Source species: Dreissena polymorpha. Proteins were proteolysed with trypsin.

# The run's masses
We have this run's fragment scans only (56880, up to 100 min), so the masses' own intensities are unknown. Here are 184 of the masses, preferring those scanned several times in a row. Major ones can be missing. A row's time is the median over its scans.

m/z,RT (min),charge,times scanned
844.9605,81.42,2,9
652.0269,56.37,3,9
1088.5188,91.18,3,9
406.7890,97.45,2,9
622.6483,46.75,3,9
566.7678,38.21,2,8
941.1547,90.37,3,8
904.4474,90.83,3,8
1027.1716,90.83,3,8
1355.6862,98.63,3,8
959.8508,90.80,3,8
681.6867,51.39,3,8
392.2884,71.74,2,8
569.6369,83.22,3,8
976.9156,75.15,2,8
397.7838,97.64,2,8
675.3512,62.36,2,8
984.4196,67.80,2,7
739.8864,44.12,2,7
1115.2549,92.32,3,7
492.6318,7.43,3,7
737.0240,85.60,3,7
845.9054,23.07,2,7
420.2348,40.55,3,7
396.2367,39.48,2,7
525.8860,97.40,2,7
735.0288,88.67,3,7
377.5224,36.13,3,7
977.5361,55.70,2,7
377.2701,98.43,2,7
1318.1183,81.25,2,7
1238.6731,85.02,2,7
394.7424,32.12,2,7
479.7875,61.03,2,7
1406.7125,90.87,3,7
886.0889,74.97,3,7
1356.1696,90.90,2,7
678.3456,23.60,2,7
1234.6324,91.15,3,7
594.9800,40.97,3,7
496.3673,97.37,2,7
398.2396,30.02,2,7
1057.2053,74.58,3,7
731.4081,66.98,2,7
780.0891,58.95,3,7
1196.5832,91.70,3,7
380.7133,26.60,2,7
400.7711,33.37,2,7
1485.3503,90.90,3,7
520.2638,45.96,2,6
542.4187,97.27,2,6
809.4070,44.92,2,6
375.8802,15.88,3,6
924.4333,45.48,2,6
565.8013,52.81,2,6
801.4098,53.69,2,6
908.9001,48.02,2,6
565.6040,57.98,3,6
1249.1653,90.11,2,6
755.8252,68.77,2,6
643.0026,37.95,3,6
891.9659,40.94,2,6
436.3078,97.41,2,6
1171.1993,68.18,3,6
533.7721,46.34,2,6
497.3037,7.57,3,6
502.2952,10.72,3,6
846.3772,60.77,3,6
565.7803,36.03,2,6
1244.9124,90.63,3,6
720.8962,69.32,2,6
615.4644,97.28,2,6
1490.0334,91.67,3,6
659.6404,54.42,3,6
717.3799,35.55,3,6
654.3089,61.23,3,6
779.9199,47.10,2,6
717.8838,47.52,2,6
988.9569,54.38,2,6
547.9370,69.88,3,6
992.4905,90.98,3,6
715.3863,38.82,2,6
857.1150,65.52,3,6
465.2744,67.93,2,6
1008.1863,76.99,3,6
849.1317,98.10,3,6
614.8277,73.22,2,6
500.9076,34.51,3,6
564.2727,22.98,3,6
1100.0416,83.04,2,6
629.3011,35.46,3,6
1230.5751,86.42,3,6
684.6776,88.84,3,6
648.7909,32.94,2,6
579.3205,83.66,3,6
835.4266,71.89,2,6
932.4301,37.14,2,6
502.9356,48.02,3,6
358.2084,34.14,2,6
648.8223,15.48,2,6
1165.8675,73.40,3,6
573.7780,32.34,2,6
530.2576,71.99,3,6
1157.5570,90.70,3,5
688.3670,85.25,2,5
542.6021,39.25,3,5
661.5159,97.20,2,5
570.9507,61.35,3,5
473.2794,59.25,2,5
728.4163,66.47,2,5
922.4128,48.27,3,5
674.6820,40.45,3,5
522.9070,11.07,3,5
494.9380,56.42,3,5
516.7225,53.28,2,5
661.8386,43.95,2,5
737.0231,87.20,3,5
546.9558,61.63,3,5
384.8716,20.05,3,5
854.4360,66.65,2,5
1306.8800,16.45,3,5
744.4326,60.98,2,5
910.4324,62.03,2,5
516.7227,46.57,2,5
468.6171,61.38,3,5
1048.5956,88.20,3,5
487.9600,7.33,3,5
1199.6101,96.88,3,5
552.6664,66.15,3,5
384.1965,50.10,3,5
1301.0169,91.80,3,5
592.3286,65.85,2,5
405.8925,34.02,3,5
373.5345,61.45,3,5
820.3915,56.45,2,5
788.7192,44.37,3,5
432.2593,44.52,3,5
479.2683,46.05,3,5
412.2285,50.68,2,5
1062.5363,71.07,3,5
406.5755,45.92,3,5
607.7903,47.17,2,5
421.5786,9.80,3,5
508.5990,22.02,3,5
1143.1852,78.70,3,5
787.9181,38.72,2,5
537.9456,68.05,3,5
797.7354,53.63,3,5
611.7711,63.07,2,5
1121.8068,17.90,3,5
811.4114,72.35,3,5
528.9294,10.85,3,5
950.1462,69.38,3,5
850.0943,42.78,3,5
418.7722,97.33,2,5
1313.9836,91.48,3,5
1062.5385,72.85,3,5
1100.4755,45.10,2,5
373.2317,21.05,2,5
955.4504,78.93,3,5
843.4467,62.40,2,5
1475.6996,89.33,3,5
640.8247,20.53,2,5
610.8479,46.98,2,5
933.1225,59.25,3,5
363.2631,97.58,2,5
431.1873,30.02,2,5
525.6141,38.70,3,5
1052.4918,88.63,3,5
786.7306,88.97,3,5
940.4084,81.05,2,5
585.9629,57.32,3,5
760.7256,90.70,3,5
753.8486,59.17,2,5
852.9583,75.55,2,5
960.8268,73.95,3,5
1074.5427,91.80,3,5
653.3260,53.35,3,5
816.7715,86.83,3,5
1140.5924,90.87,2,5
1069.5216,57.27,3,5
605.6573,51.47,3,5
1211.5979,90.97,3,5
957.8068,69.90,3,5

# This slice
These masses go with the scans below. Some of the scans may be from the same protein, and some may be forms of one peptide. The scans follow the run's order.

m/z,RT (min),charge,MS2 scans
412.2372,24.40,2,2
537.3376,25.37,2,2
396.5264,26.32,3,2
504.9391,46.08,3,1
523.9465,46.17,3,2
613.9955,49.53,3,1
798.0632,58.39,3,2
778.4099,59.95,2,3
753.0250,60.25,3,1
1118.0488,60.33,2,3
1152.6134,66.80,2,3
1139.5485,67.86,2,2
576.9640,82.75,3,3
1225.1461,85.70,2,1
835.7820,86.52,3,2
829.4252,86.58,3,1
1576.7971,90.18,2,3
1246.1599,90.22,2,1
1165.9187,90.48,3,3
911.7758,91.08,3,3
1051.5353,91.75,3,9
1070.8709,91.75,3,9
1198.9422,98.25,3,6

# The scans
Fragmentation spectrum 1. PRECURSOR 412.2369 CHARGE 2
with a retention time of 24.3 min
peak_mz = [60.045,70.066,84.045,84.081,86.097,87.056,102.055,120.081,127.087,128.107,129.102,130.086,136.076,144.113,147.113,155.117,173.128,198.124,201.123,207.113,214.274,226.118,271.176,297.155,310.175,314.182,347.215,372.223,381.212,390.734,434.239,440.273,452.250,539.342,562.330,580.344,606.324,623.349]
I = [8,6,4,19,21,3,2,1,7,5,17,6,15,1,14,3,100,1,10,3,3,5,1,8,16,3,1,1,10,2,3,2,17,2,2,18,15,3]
Sequence: [Carbamyl]-SIKAAYK
Confidence in the match: 0.45
Other candidates: SIK[Carbamyl]AAYK - 0.40
Localization is not certain.
Source protein: Annexin (DPMN_098065, A0A9D4R6A9)
Marked peaks, taking the likeliest candidate:
60.045	immonium S
84.081	immonium K-NH3
86.097	immonium L/I
129.102	y1-H2O
130.086	y1-NH3
136.076	immonium Y
147.113	y1
226.118	b2-H2O
271.176	internal KAA
310.175	y2
347.215	y6++
372.223	b3
381.212	y3
434.239	y4-H2O
452.250	y4
580.344	y5

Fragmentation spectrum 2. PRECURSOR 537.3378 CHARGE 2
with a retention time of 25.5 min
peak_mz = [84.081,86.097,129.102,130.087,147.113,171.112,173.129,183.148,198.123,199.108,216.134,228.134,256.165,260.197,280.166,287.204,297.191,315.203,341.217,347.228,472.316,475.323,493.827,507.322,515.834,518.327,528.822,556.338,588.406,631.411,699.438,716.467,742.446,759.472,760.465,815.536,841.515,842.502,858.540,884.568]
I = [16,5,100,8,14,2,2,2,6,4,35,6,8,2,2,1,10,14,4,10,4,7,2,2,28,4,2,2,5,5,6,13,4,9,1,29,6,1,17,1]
Sequence: SKVQIK[Carbamyl]SIK
Confidence in the match: 0.90
Source protein: Annexin (DPMN_098065, A0A9D4R6A9)
Marked peaks:
84.081	immonium K-NH3
86.097	immonium L/I
129.102	y1-H2O
130.087	y1-NH3
147.113	y1
198.123	b2-H2O
199.108	b2-NH3
216.134	b2
228.134	internal VQ
260.197	y2
287.204	a3
297.191	b3-H2O
315.203	b3
341.217	internal VQI
347.228	y3
518.327	y4
528.822	p-NH3++
631.411	y5
742.446	y6-NH3
759.472	y6
841.515	y7-NH3
858.540	y7

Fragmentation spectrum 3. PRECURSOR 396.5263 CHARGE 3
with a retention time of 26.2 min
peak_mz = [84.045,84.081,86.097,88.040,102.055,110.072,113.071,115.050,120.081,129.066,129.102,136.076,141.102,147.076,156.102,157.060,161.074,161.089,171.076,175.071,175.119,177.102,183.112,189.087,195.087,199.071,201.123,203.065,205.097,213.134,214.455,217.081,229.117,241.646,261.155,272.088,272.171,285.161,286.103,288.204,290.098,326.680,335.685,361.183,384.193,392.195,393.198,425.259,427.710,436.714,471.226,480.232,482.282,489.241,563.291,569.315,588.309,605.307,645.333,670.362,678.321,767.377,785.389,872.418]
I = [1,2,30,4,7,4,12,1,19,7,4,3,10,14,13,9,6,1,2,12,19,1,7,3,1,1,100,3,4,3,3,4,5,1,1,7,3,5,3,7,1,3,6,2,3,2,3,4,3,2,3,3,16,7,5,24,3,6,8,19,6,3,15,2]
Sequence: DISSDTSGHLR
Confidence in the match: 0.99
Source protein: Annexin (DPMN_098065, A0A9D4R6A9)
Marked peaks:
86.097	immonium L/I
88.040	a1
110.072	immonium H
147.076	internal SS-CO
157.060	internal SS-H2O
171.076	internal TS-H2O
175.071	internal SS
175.119	y1
189.087	internal TS
195.087	internal GH
199.071	internal DT-H2O
201.123	a2
203.065	internal SD
213.134	y3++
217.081	internal DT
229.117	b2
241.646	y4++
272.088	internal SSD-H2O
285.161	y5++
288.204	y2
290.098	internal SSD
326.680	y6-H2O++
335.685	y6++
384.193	y7-H2O++
393.198	y7++
425.259	y3
427.710	y8-H2O++
436.714	y8++
471.226	y9-H2O++
480.232	y9++
482.282	y4
569.315	y5
670.362	y6
767.377	y7-H2O
785.389	y7
872.418	y8

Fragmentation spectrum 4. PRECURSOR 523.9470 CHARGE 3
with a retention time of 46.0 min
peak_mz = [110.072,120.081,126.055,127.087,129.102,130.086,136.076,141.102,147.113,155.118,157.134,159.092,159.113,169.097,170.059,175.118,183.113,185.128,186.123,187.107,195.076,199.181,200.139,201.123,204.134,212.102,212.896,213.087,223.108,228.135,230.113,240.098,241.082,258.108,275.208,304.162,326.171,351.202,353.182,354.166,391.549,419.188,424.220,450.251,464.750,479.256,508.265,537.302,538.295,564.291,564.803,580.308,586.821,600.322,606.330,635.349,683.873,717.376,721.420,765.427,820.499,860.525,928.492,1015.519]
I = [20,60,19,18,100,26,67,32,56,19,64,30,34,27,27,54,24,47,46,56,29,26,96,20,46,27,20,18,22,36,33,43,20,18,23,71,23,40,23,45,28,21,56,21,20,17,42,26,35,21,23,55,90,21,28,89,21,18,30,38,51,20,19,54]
Sequence: QEIALSYK[Carbamidomethyl]TQFGK
Confidence in the match: 0.90
Source protein: Annexin (DPMN_098065, A0A9D4R6A9)
Marked peaks:
120.081	immonium F
129.102	y1-H2O
130.086	y1-NH3
136.076	immonium Y
147.113	y1
157.134	internal IA-CO
183.113	internal LS-H2O
185.128	internal IA
186.123	y2-H2O
187.107	y2-NH3
201.123	internal LS
204.134	y2
230.113	a2
240.098	b2-H2O
241.082	b2-NH3
258.108	b2
351.202	y3
353.182	b3-H2O
354.166	b3-NH3
424.220	b4-H2O
464.750	y7++
479.256	y4
508.265	y8++
537.302	b5-H2O
564.803	y9++
580.308	y5
600.322	y10++
765.427	y6
928.492	y7
1015.519	y8

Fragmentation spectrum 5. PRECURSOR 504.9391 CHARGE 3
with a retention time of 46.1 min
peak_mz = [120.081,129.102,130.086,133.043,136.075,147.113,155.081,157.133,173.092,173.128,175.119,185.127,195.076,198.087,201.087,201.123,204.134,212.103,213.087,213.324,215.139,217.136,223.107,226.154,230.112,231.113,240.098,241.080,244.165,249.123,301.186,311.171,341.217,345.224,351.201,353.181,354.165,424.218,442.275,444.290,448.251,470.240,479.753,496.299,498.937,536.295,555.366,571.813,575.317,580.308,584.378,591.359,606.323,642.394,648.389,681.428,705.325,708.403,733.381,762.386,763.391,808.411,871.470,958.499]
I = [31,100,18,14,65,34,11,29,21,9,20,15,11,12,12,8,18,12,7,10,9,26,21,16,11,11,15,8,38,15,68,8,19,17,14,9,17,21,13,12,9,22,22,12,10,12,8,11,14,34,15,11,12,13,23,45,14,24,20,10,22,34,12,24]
Relative to scan 4, this peptide measures about 57.02 Da lighter. Shared peaks include that scan's y1, y2, y3 and y5. Shifted by that mass, divided by the ion's charge: that scan's y6 to 708.403, y7 to 871.470, y8 to 958.499, y8++ to 479.753, y9++ to 536.295.
Sequence: QEIALSYKTQFGK
Confidence in the match: 0.99
Source protein: Annexin (DPMN_098065, A0A9D4R6A9)
Marked peaks:
120.081	immonium F
129.102	y1-H2O
130.086	y1-NH3
136.075	immonium Y
147.113	y1
204.134	y2
230.112	a2
240.098	b2-H2O
241.080	b2-NH3
351.201	y3
353.181	b3-H2O
354.165	b3-NH3
424.218	b4-H2O
479.753	y8++
498.937	p-H2O+++
536.295	y9++
571.813	y10++
580.308	y5
708.403	y6
871.470	y7
958.499	y8

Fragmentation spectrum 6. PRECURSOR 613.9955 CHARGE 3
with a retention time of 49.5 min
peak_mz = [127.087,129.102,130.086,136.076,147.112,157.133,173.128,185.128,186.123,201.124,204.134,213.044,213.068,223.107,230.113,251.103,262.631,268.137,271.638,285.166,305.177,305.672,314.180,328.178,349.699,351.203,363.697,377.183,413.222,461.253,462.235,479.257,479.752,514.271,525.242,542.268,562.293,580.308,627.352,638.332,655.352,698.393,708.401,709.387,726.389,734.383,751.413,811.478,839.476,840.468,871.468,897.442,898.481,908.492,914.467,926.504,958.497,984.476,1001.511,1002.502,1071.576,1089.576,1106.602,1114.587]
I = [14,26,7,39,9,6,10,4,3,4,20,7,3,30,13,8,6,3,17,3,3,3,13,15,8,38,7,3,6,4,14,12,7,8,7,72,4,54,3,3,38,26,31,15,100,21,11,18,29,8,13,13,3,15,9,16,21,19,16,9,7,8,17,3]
Relative to scan 4, the neutral mass is about 270.15 Da heavier. Recurring here: that scan's y1, y2, y3, y4 and y5.
Sequence: QRQEIALSYK[Carbamyl]TQFGK
Confidence in the match: 0.90
Source protein: Annexin (DPMN_098065, A0A9D4R6A9)
Marked peaks:
129.102	y1-H2O
130.086	y1-NH3
136.076	immonium Y
147.112	y1
157.133	internal IA-CO
173.128	internal LS-CO
185.128	internal IA
186.123	y2-H2O
201.124	internal LS
204.134	y2
223.107	internal SY-CO
230.113	internal TQ
251.103	internal SY
262.631	b4-H2O++
268.137	b2-NH3
271.638	b4++
285.166	b2
328.178	b5++
351.203	y3
363.697	b6++
377.183	internal TQF
413.222	b3
461.253	y4-H2O
462.235	y4-NH3
479.257	y4
514.271	a4
525.242	b4-NH3
542.268	b4
562.293	y5-H2O
580.308	y5
638.332	b5-NH3
655.352	b5
698.393	a6
726.389	b6
734.383	y6-NH3
751.413	y6
811.478	a7
839.476	b7
897.442	y7-NH3
908.492	b8-H2O
914.467	y7
926.504	b8
984.476	y8-NH3
1001.511	y8
1071.576	b9-H2O
1089.576	b9
1114.587	y9

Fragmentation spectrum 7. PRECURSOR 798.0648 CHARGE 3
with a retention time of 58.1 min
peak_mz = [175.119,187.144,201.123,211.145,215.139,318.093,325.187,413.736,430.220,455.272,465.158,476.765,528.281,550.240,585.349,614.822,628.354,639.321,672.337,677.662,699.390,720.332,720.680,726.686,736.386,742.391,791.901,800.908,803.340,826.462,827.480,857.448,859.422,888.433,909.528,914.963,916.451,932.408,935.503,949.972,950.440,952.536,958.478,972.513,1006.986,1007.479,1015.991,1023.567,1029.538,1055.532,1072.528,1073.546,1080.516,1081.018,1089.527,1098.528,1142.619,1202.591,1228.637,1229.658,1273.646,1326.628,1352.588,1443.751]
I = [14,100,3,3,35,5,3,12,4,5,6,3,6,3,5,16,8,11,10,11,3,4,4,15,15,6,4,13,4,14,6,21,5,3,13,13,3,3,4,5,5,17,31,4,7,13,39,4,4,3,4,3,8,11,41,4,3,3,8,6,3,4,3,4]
Sequence: TLFN[Deamidated]SDIEKDISSDTSGHLRR
Confidence in the match: 0.99
Source protein: Annexin (DPMN_098065, A0A9D4R6A9)
Marked peaks:
175.119	y1
187.144	a2
201.123	internal IS
215.139	b2
318.093	internal N[Deamidated]SD
413.736	y7++
465.158	internal FN[Deamidated]SD
614.822	y11++
639.321	b11++
672.337	y12++
677.662	y18+++
726.686	y19+++
736.386	y13++
791.901	y14-H2O++
800.908	y14++
826.462	y7
857.448	y15++
914.963	y16++
949.972	y17-NH3++
958.478	y17++
1006.986	y18-H2O++
1007.479	y18-NH3++
1015.991	y18++
1080.516	y19-H2O++
1081.018	y19-NH3++
1089.527	y19++
1098.528	y10-NH3
1228.637	y11
1326.628	y12-NH3

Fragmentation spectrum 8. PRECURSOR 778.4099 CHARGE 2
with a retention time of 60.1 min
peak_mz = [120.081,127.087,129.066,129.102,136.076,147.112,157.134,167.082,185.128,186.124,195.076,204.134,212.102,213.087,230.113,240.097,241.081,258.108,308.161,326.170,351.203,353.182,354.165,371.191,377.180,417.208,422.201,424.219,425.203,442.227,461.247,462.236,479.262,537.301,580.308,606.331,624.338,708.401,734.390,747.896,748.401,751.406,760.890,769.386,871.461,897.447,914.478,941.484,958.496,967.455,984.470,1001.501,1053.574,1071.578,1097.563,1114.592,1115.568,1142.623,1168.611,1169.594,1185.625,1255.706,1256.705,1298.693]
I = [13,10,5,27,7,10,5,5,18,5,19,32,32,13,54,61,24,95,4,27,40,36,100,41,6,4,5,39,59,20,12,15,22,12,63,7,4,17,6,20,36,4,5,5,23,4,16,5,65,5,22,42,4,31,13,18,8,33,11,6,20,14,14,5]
Compared with scan 4, this peptide measures about 14.01 Da lighter. Recurring here: that scan's b2, y1, y2, y3, y4 and y5. Shifted by that mass: that scan's y6 to 751.406, y7 to 914.478, y8 to 1001.501.
Sequence: QEIALSYK[Carbamyl]TQFGK
Confidence in the match: 0.90
Source protein: Annexin (DPMN_098065, A0A9D4R6A9)
Marked peaks:
120.081	immonium F
129.102	y1-H2O
136.076	immonium Y
147.112	y1
157.134	internal IA-CO
185.128	internal IA
186.124	y2-H2O
204.134	y2
230.113	a2
240.097	b2-H2O
241.081	b2-NH3
258.108	b2
351.203	y3
353.182	b3-H2O
354.165	b3-NH3
371.191	b3
377.180	internal TQF
422.201	internal SYK[Carbamyl]
424.219	b4-H2O
425.203	b4-NH3
442.227	b4
461.247	y4-H2O
462.236	y4-NH3
479.262	y4
537.301	b5-H2O
580.308	y5
624.338	b6-H2O
734.390	y6-NH3
751.406	y6
897.447	y7-NH3
914.478	y7
958.496	b8-H2O
984.470	y8-NH3
1001.501	y8
1097.563	y9-NH3
1114.592	y9
1168.611	y10-NH3
1185.625	y10
1298.693	y11

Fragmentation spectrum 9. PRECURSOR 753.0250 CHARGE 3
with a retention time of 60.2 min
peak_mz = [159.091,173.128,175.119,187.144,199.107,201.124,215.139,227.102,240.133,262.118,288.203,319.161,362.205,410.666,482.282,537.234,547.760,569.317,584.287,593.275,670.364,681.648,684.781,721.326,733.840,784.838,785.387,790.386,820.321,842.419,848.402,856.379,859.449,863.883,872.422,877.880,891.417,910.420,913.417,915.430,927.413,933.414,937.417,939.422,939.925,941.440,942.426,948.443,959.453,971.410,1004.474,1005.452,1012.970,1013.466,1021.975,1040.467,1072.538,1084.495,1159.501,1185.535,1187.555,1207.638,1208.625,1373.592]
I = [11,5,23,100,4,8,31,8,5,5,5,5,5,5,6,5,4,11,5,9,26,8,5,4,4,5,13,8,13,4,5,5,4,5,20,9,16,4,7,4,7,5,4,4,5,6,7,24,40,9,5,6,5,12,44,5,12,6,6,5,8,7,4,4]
Sequence: none found

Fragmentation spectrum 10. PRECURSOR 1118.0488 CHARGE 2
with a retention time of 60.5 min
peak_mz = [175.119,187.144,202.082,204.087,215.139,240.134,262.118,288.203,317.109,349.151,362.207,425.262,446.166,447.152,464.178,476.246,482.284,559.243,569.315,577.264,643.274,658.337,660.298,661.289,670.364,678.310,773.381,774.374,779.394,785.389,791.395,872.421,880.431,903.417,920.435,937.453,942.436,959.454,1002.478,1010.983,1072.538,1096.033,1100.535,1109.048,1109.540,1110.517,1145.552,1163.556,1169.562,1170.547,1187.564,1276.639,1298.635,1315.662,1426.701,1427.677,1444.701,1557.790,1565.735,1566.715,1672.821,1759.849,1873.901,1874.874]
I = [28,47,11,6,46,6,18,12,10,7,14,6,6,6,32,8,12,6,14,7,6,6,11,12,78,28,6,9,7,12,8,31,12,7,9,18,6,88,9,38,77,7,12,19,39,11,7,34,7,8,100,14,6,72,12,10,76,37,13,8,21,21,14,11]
Against scan 3, this peptide measures about 1047.53 Da heavier. Shared peaks include that scan's y1, y2, y3, y4, y5, y6, y7 and y8. Shifted by that mass: that scan's b2 to 1276.639 (b11 here).
Sequence: TLFNSDIEKDISSDTSGHLR
Confidence in the match: 0.99
Source protein: Annexin (DPMN_098065, A0A9D4R6A9)
Marked peaks:
175.119	y1
187.144	a2
202.082	internal NS
215.139	b2
262.118	internal FN
288.203	y2
317.109	internal NSD
349.151	internal FNS
362.207	b3
425.262	y3
464.178	internal FNSD
476.246	b4
482.284	y4
569.315	y5
658.337	y12++
660.298	b6-H2O
661.289	b6-NH3
670.364	y6
678.310	b6
773.381	b7-H2O
774.374	b7-NH3
779.394	y14++
785.389	y7
791.395	b7
872.421	y8
880.431	y16++
903.417	b8-NH3
920.435	b8
937.453	y17++
942.436	y9-NH3
959.454	y9
1002.478	y18-NH3++
1010.983	y18++
1072.538	y10
1109.048	p-H2O++
1109.540	p-NH3++
1145.552	b10-H2O
1163.556	b10
1169.562	y11-H2O
1170.547	y11-NH3
1187.564	y11
1276.639	b11
1298.635	y12-NH3
1315.662	y12
1426.701	y13-H2O
1427.677	y13-NH3
1444.701	y13
1557.790	y14
1565.735	b14
1672.821	y15
1759.849	y16
1873.901	y17

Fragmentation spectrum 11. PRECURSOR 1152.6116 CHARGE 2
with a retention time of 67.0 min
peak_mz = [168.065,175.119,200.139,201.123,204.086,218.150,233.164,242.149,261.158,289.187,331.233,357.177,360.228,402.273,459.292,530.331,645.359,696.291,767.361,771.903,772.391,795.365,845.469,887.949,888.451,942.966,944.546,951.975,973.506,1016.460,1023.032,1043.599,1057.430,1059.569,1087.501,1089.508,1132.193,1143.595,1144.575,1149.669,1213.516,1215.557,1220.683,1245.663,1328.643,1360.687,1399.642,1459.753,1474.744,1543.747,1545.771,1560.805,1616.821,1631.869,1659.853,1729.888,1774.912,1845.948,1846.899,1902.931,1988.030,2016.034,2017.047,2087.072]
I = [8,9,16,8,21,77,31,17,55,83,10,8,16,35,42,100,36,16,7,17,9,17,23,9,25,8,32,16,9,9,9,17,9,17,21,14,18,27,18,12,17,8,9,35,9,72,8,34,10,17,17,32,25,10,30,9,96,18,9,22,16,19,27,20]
Sequence: FLVSQLAAGRSDDVTVDAGLAAK
Confidence in the match: 0.99
Source protein: Annexin (DPMN_098065, A0A9D4R6A9)
Marked peaks:
200.139	y2-H2O
201.123	y2-NH3
218.150	y2
233.164	a2
242.149	internal QL
261.158	b2
289.187	y3
357.177	internal DAGL
360.228	b3
402.273	y4
459.292	y5
530.331	y6
645.359	y7
771.903	b15-H2O++
772.391	b15-NH3++
845.469	y9
887.949	b17++
942.966	b19-H2O++
944.546	y10
951.975	b19++
1043.599	b10
1059.569	y11
1143.595	p-H2O++
1245.663	b12
1360.687	b13
1459.753	b14
1474.744	y15
1543.747	b15-NH3
1545.771	y16
1560.805	b15
1616.821	y17
1631.869	a16
1659.853	b16
1729.888	y18
1774.912	b17
1845.948	b18
1902.931	b19
1988.030	a20
2016.034	b20
2017.047	b20 iso1
2087.072	b21

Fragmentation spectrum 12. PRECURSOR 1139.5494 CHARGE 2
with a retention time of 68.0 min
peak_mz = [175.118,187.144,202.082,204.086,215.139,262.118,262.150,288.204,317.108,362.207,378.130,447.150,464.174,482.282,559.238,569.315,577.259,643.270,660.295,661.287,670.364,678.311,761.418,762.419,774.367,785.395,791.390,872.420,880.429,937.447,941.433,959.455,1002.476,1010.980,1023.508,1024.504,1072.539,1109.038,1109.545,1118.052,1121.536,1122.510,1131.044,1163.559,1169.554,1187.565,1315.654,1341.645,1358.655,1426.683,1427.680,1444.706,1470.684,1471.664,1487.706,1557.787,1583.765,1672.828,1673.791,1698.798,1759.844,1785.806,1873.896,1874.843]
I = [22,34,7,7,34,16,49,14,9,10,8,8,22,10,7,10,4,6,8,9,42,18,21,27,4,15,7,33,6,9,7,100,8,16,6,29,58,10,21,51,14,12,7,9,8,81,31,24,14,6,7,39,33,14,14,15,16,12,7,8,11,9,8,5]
Sequence: unknown

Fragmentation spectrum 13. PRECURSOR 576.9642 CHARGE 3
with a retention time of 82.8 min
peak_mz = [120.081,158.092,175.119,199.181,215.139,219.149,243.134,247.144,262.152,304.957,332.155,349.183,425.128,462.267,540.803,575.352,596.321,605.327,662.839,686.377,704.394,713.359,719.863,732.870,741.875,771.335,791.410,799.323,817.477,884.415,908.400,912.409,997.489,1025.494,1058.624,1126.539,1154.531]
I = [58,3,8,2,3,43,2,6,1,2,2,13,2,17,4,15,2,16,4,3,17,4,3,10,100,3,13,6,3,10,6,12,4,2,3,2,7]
Sequence: FVGTDEGALIEILSSR, carrying a sodium ion in place of a proton (+21.982 Da) at an undetermined site
Confidence in the match: 0.90
Source protein: Annexin (DPMN_098065, A0A9D4R6A9)
Marked peaks:
120.081	immonium F
158.092	y1-NH3
175.119	y1
215.139	internal IE-CO
219.149	a2
243.134	internal IE
247.144	b2
262.152	y2
332.155	y3-NH3
349.183	y3
425.128	internal GTDE[Cation:Na]
462.267	y4
575.352	y5
596.321	y11-H2O++
605.327	y11++
662.839	y12++
686.377	y6-H2O
704.394	y6
713.359	y13++
732.870	y14-H2O++
741.875	y14++
791.410	y15++
799.323	b8
817.477	y7
884.415	a9
912.409	b9
1025.494	b10
1058.624	y10
1126.539	a11
1154.531	b11

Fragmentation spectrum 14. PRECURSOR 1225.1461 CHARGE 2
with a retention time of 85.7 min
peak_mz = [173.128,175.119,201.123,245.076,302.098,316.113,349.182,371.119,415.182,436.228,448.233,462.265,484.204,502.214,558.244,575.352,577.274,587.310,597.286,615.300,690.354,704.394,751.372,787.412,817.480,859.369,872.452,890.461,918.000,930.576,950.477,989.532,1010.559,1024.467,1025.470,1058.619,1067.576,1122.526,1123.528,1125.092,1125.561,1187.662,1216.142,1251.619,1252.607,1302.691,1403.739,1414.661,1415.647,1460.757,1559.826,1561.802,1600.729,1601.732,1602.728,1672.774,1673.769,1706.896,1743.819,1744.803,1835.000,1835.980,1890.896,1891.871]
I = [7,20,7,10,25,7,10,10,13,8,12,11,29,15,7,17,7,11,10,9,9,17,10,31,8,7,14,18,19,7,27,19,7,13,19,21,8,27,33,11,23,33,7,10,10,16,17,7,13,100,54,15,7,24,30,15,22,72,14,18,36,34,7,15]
Relative to scan 13, the neutral mass is about 720.41 Da heavier. Recurring here: that scan's y1, y3, y4, y5, y6, y7 and y10.
Sequence: SIN[Deamidated]DAIKFVGTDEGALIEILSSR
Confidence in the match: 0.98
Source protein: Annexin (DPMN_098065, A0A9D4R6A9)
Marked peaks:
173.128	a2
175.119	y1
201.123	b2
245.076	internal DE
302.098	internal N[Deamidated]DA
349.182	y3
415.182	internal IN[Deamidated]DA
462.265	y4
484.204	b5-H2O
502.214	b5
575.352	y5
597.286	b6-H2O
615.300	b6
704.394	y6
817.480	y7
872.452	b8-H2O
890.461	b8
918.000	y17++
989.532	b9
1058.619	y10
1067.576	y20++
1125.092	y21++
1187.662	y11
1216.142	p-H2O++
1302.691	y12
1403.739	y13
1460.757	y14
1559.826	y15
1706.896	y16
1835.000	y17

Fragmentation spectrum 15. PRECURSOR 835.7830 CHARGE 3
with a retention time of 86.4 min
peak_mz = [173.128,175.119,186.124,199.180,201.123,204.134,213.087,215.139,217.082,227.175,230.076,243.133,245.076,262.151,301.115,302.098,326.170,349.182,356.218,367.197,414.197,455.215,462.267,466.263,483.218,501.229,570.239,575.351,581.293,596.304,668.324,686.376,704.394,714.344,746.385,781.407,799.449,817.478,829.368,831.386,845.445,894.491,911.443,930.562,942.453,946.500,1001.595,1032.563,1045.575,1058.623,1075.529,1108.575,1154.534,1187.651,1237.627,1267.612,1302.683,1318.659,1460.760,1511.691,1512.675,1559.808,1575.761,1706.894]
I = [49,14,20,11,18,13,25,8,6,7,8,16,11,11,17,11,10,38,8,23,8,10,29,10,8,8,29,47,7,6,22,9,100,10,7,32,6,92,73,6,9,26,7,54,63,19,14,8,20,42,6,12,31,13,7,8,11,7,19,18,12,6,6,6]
Relative to scan 14, the neutral mass is about 56.05 Da heavier. The peaks in common include that scan's y5, y6, y7, y10, y11, y12, y14 and y16. Moved by the same mass: that scan's b8 to 946.500, b9 to 1045.575.
Sequence: SINDAIK[Carbamidomethyl]FVGTDEGALIEILSSR
Confidence in the match: 0.75
Source protein: Annexin (DPMN_098065, A0A9D4R6A9), if the peptide is right
Marked peaks:
173.128	a2
175.119	y1
199.180	internal LI-CO
201.123	b2
215.139	internal IE-CO
217.082	internal TD
227.175	internal LI
230.076	internal ND
243.133	internal IE
245.076	internal DE
262.151	y2
301.115	internal NDA
302.098	internal DEG
349.182	y3
356.218	internal LIE
414.197	internal INDA
462.267	y4
483.218	b5-H2O
501.229	b5
575.351	y5
596.304	b6-H2O
686.376	y6-H2O
704.394	y6
817.478	y7
845.445	y16-NH3++
930.562	y8
946.500	b8
1001.595	y9
1045.575	b9
1058.623	y10
1187.651	y11
1302.683	y12
1318.659	b12
1460.760	y14
1575.761	b15
1706.894	y16

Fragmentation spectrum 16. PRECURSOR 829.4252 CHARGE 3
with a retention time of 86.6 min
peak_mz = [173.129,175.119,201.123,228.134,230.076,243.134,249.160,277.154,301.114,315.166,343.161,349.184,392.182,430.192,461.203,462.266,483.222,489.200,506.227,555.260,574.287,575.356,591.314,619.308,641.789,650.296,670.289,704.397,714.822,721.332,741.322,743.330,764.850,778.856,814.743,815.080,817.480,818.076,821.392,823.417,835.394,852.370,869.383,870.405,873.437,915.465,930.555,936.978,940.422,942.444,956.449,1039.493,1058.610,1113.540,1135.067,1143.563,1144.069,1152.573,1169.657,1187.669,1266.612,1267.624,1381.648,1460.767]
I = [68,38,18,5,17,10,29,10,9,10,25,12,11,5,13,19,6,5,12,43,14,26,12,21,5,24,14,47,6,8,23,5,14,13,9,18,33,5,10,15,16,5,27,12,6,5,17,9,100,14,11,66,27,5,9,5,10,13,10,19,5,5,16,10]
Against scan 14, this peptide measures about 36.98 Da heavier. The peaks in common include that scan's y1, y3, y4, y5, y6, y7, y10 and y11. Shifted by that mass, divided by the ion's charge: scan 14's y21++ to 1143.563.
Sequence: SINDAIKFVGTDEGALIEILSSR with a potassium ion in place of a proton (+37.956 Da); the site is not settled
Confidence in the match: 0.90
Source protein: Annexin (DPMN_098065, A0A9D4R6A9)
Marked peaks:
173.129	a2
175.119	y1
201.123	b2
228.134	internal IN
230.076	internal ND
243.134	internal IE
301.114	internal NDA
315.166	b3
343.161	internal IND
349.184	y3
430.192	b4
462.266	y4
483.222	b5-H2O
575.356	y5
641.789	b12-NH3++
650.296	b12++
704.397	y6
714.822	b13++
743.330	b14++
778.856	b15++
817.480	y7
823.417	p-H2O+++
835.394	b16++
930.555	y8
936.978	y17++
956.449	b18++
1058.610	y10
1135.067	y21-NH3++
1143.563	y21++
1144.069	y21++ iso1
1169.657	y11-H2O
1187.669	y11

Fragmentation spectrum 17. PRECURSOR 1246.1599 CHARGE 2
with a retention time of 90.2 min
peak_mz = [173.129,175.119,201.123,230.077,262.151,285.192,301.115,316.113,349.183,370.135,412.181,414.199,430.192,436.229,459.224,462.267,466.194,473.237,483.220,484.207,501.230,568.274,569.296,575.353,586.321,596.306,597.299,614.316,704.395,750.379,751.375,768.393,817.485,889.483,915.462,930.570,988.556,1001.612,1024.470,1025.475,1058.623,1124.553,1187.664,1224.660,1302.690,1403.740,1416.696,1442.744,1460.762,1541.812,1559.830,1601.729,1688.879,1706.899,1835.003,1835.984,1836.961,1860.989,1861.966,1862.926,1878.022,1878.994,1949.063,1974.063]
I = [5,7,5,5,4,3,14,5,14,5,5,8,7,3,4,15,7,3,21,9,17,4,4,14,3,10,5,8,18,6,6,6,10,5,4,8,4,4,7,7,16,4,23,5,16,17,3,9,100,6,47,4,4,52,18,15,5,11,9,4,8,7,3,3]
Against scan 16, the neutral mass is about 5.05 Da heavier. Shared peaks include that scan's y3, y4, y5, y6, y7, y8, y10 and y11.
Sequence: SINDAIK[Carbamyl]FVGTDEGALIEILSSR
Confidence in the match: 0.90
Source protein: Annexin (DPMN_098065, A0A9D4R6A9)
Marked peaks:
173.129	a2
175.119	y1
201.123	b2
230.077	internal ND
262.151	y2
285.192	internal IK[Carbamyl]
301.115	internal NDA
349.183	y3
412.181	b4-H2O
414.199	internal INDA
430.192	b4
462.267	y4
473.237	a5
483.220	b5-H2O
484.207	b5-NH3
501.230	b5
575.353	y5
586.321	a6
596.306	b6-H2O
614.316	b6
704.395	y6
768.393	b7-NH3
817.485	y7
915.462	b8-NH3
930.570	y8
1058.623	y10
1187.664	y11
1302.690	y12
1403.740	y13
1442.744	y14-H2O
1460.762	y14
1541.812	y15-H2O
1559.830	y15
1688.879	y16-H2O
1706.899	y16
1860.989	y17-NH3
1974.063	y18-NH3

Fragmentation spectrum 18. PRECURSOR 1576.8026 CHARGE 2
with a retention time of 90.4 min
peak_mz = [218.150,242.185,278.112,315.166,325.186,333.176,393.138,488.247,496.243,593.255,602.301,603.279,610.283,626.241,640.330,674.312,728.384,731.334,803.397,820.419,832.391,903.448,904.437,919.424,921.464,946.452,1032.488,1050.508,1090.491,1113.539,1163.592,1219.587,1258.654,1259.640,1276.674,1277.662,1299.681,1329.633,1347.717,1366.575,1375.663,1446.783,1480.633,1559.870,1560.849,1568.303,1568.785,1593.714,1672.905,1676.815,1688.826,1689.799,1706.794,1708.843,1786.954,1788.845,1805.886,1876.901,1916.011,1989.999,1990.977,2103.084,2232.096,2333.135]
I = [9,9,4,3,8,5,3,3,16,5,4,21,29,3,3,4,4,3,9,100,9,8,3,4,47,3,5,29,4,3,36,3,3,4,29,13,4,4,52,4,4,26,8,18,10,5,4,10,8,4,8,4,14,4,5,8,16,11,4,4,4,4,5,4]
Sequence: AELKC[Carbamidomethyl]ETSGNFENLLVALLETPINYDAK
Confidence in the match: 0.99
Source protein: Annexin (DPMN_098065, A0A9D4R6A9)
Marked peaks:
218.150	y2
242.185	internal LK
278.112	internal NY
315.166	y3-H2O
325.186	internal PIN
333.176	y3
393.138	internal NYD
488.247	internal PINY
496.243	y4
593.255	y5-NH3
602.301	b5
603.279	internal PINYD
610.283	y5
674.312	internal PINYDA
731.334	b6
803.397	y7-NH3
820.419	y7
832.391	b7
903.448	b16++
904.437	y8-NH3
919.424	b8
921.464	y8
1032.488	y9-H2O
1050.508	y9
1090.491	b10
1163.592	y10
1258.654	y11-H2O
1259.640	y11-NH3
1276.674	y11
1347.717	y12
1366.575	b12
1446.783	y13
1480.633	b13
1559.870	y14
1568.303	p-NH3++
1593.714	b14
1688.826	b15-H2O
1689.799	b15-NH3
1706.794	b15
1788.845	b16-NH3
1805.886	b16
1876.901	b17
1916.011	y17
1989.999	b18
2103.084	b19
2232.096	b20
2333.135	b21

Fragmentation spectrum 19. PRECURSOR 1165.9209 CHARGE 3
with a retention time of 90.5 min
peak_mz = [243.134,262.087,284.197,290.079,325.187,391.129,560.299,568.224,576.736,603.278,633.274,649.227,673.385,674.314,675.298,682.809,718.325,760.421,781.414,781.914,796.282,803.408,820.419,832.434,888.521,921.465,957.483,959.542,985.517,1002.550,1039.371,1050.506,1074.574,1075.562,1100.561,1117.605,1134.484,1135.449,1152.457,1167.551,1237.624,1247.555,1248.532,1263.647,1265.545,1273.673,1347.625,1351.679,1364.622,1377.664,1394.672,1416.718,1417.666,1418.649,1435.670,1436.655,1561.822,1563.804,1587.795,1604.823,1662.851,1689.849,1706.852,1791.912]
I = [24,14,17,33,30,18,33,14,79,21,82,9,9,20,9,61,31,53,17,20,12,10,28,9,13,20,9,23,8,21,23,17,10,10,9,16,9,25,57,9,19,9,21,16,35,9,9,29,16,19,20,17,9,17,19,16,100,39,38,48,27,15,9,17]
Sequence: no confident match

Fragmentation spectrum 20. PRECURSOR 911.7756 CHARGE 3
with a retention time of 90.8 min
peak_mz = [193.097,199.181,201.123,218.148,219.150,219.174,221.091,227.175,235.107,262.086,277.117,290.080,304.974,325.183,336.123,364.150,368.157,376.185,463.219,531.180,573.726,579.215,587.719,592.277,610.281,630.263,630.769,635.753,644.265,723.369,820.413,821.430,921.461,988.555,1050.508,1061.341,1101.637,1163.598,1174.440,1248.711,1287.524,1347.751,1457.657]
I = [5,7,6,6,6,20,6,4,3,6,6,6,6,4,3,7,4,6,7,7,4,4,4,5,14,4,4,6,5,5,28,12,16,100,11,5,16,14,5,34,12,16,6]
Relative to scan 18, the neutral mass is about 419.29 Da lighter. Shared peaks include that scan's y2, y5, y7, y8, y9 and y10. Shifted by that mass: that scan's b13 to 1061.341 (b9 here), b14 to 1174.440 (b10 here), b15 to 1287.524 (b11 here).
Sequence: C[Carbamidomethyl]ETSGNFENLLVALLETPINYDAK and a sodium ion in place of a proton (+21.982 Da), position not fixed by the fragments
Confidence in the match: 0.90
Source protein: Annexin (DPMN_098065, A0A9D4R6A9)
Marked peaks:
201.123	y2-NH3
218.148	y2
262.086	a2
290.080	b2
325.183	internal PIN
592.277	y5-H2O
610.281	y5
723.369	y6
820.413	y7
921.461	y8
1050.508	y9
1061.341	b9
1163.598	y10
1174.440	b10
1287.524	b11
1457.657	b13

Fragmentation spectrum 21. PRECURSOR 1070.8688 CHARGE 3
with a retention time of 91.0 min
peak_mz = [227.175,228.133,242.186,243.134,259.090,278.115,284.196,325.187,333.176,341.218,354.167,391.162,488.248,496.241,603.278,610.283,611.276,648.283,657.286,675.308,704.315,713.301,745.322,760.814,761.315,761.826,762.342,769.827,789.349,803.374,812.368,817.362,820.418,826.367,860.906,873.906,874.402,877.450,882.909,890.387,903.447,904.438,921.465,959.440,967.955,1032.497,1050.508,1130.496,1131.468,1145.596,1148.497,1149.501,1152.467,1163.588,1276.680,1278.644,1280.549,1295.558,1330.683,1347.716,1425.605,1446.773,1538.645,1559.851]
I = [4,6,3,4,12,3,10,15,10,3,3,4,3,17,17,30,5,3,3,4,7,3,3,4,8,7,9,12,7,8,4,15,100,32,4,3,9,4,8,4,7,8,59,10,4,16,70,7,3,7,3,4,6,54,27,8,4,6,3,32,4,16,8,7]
Sequence: AELK[Carboxymethyl]C[Carbamidomethyl]ETSGNFENLLVALLETPINYDAK
Confidence in the match: 0.30
Other candidates: [Carboxymethyl]-AELKC[Carbamidomethyl]ETSGNFENLLVALLETPINYDAK - 0.05
Localization is not certain.
Source protein: Annexin (DPMN_098065, A0A9D4R6A9), if the peptide is right
Marked peaks, taking the likeliest candidate:
227.175	internal LL
228.133	internal NL
243.134	internal EL
278.115	internal NY
284.196	internal LVA
325.187	internal PIN
333.176	y3
341.218	internal NLL
391.162	internal NFE
488.248	internal PINY
496.241	y4
603.278	internal PINYD
610.283	y5
648.283	b11++
760.814	b13-H2O++
761.315	b13-NH3++
769.827	b13++
789.349	b6
817.362	b14-H2O++
820.418	y7
826.367	b14++
873.906	b15-H2O++
874.402	b15-NH3++
882.909	b15++
890.387	b7
903.447	y8-H2O
904.438	y8-NH3
921.465	y8
959.440	b17-NH3++
967.955	b17++
1032.497	y9-H2O
1050.508	y9
1131.468	b10-NH3
1145.596	y10-H2O
1148.497	b10
1149.501	b10 iso1
1163.588	y10
1276.680	y11
1295.558	b11
1330.683	y12-NH3
1347.716	y12
1446.773	y13
1538.645	b13
1559.851	y14

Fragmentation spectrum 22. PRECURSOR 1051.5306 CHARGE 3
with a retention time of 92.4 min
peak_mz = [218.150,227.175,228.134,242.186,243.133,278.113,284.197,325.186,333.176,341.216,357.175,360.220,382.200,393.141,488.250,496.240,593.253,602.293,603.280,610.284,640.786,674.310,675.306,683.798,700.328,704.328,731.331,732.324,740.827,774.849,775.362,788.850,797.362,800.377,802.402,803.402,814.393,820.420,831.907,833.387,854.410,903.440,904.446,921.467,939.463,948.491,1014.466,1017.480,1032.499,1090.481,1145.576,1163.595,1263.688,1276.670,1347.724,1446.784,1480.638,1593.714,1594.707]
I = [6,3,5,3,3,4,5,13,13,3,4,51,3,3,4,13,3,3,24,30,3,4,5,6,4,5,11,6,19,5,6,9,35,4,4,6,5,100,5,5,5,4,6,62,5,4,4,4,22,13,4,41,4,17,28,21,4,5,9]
Same neutral mass as scan 18, at another charge, but 2 min later. Shared peaks include scan 18's y4, y5, y7, y8, y10, y11, y12 and y13.
Sequence: AELKC[Carbamidomethyl]ETSGNFENLLVALLETPINYDAK
Confidence in the match: 0.99
Source protein: Annexin (DPMN_098065, A0A9D4R6A9)
Marked peaks:
218.150	y2
227.175	internal LL
228.134	internal NL
242.186	internal LK
243.133	internal EL
278.113	internal NY
284.197	internal LVA
325.186	internal PIN
333.176	y3
341.216	internal NLL
357.175	internal ENL
393.141	internal NYD
488.250	internal PINY
496.240	y4
593.253	y5-NH3
602.293	b5
603.280	internal PINYD
610.284	y5
674.310	internal PINYDA
683.798	b12++
731.331	b6
740.827	b13++
788.850	b14-NH3++
797.362	b14++
802.402	y7-H2O
803.402	y7-NH3
820.420	y7
903.440	b16++
904.446	y8-NH3
921.467	y8
1032.499	y9-H2O
1090.481	b10
1145.576	y10-H2O
1163.595	y10
1276.670	y11
1347.724	y12
1446.784	y13
1480.638	b13
1593.714	b14

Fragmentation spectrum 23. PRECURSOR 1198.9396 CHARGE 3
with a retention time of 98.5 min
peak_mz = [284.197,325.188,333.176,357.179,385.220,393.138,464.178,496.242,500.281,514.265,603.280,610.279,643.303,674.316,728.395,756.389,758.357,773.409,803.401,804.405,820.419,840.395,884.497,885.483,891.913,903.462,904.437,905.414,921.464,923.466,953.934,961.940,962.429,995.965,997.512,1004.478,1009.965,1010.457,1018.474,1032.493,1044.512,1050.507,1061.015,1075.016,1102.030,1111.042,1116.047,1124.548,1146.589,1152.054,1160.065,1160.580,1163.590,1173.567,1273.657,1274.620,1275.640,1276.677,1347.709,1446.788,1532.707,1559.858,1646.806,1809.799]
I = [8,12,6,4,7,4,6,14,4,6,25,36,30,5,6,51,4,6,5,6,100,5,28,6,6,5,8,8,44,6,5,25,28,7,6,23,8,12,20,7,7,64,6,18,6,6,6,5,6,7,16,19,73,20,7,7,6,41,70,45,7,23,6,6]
Sequence: no reliable match

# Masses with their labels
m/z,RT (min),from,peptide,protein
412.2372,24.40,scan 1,[Carbamyl]-SIKAAYK (site uncertain),Annexin (A0A9D4R6A9)
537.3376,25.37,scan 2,SKVQIK[Carbamyl]SIK,Annexin (A0A9D4R6A9)
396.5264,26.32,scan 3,DISSDTSGHLR,Annexin (A0A9D4R6A9)
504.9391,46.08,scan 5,QEIALSYKTQFGK,Annexin (A0A9D4R6A9)
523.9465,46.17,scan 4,QEIALSYK[Carbamidomethyl]TQFGK,Annexin (A0A9D4R6A9)
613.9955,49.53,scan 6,QRQEIALSYK[Carbamyl]TQFGK,Annexin (A0A9D4R6A9)
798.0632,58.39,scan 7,TLFN[Deamidated]SDIEKDISSDTSGHLRR,Annexin (A0A9D4R6A9)
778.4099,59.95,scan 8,QEIALSYK[Carbamyl]TQFGK,Annexin (A0A9D4R6A9)
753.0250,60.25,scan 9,unlabelled,-
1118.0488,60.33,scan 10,TLFNSDIEKDISSDTSGHLR,Annexin (A0A9D4R6A9)
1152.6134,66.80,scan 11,FLVSQLAAGRSDDVTVDAGLAAK,Annexin (A0A9D4R6A9)
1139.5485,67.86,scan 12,unlabelled,-
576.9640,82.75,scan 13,FVGTDEGALIEILSSR with a sodium ion in place of a proton (+21.982 Da) (unlocalised),Annexin (A0A9D4R6A9)
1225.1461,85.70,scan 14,SIN[Deamidated]DAIKFVGTDEGALIEILSSR,Annexin (A0A9D4R6A9)
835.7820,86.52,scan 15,SINDAIK[Carbamidomethyl]FVGTDEGALIEILSSR (uncertain),"Annexin (A0A9D4R6A9), if the peptide is right"
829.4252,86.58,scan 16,"SINDAIKFVGTDEGALIEILSSR and a potassium ion in place of a proton (+37.956 Da), position not fixed by the fragments",Annexin (A0A9D4R6A9)
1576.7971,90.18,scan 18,AELKC[Carbamidomethyl]ETSGNFENLLVALLETPINYDAK,Annexin (A0A9D4R6A9)
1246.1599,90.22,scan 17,SINDAIK[Carbamyl]FVGTDEGALIEILSSR,Annexin (A0A9D4R6A9)
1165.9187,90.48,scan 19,unlabelled,-
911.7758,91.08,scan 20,"C[Carbamidomethyl]ETSGNFENLLVALLETPINYDAK and a sodium ion in place of a proton (+21.982 Da), position not fixed by the fragments",Annexin (A0A9D4R6A9)
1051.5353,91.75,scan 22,AELKC[Carbamidomethyl]ETSGNFENLLVALLETPINYDAK,Annexin (A0A9D4R6A9)
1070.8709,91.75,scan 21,AELK[Carboxymethyl]C[Carbamidomethyl]ETSGNFENLLVALLETPINYDAK (only a guess),"Annexin (A0A9D4R6A9), if the peptide is right"
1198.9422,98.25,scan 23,unlabelled,-

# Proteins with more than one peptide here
- Scans 1, 2, 3, 4, 5, 6, 7, 8, 10, 11, 13, 14, 16, 17, 18, 20 and 22: 12 peptides of Annexin (DPMN_098065, A0A9D4R6A9). These scans cover residues 58-72 and 76-183 of its 328 residues. Scans 15 and 21 may belong here too.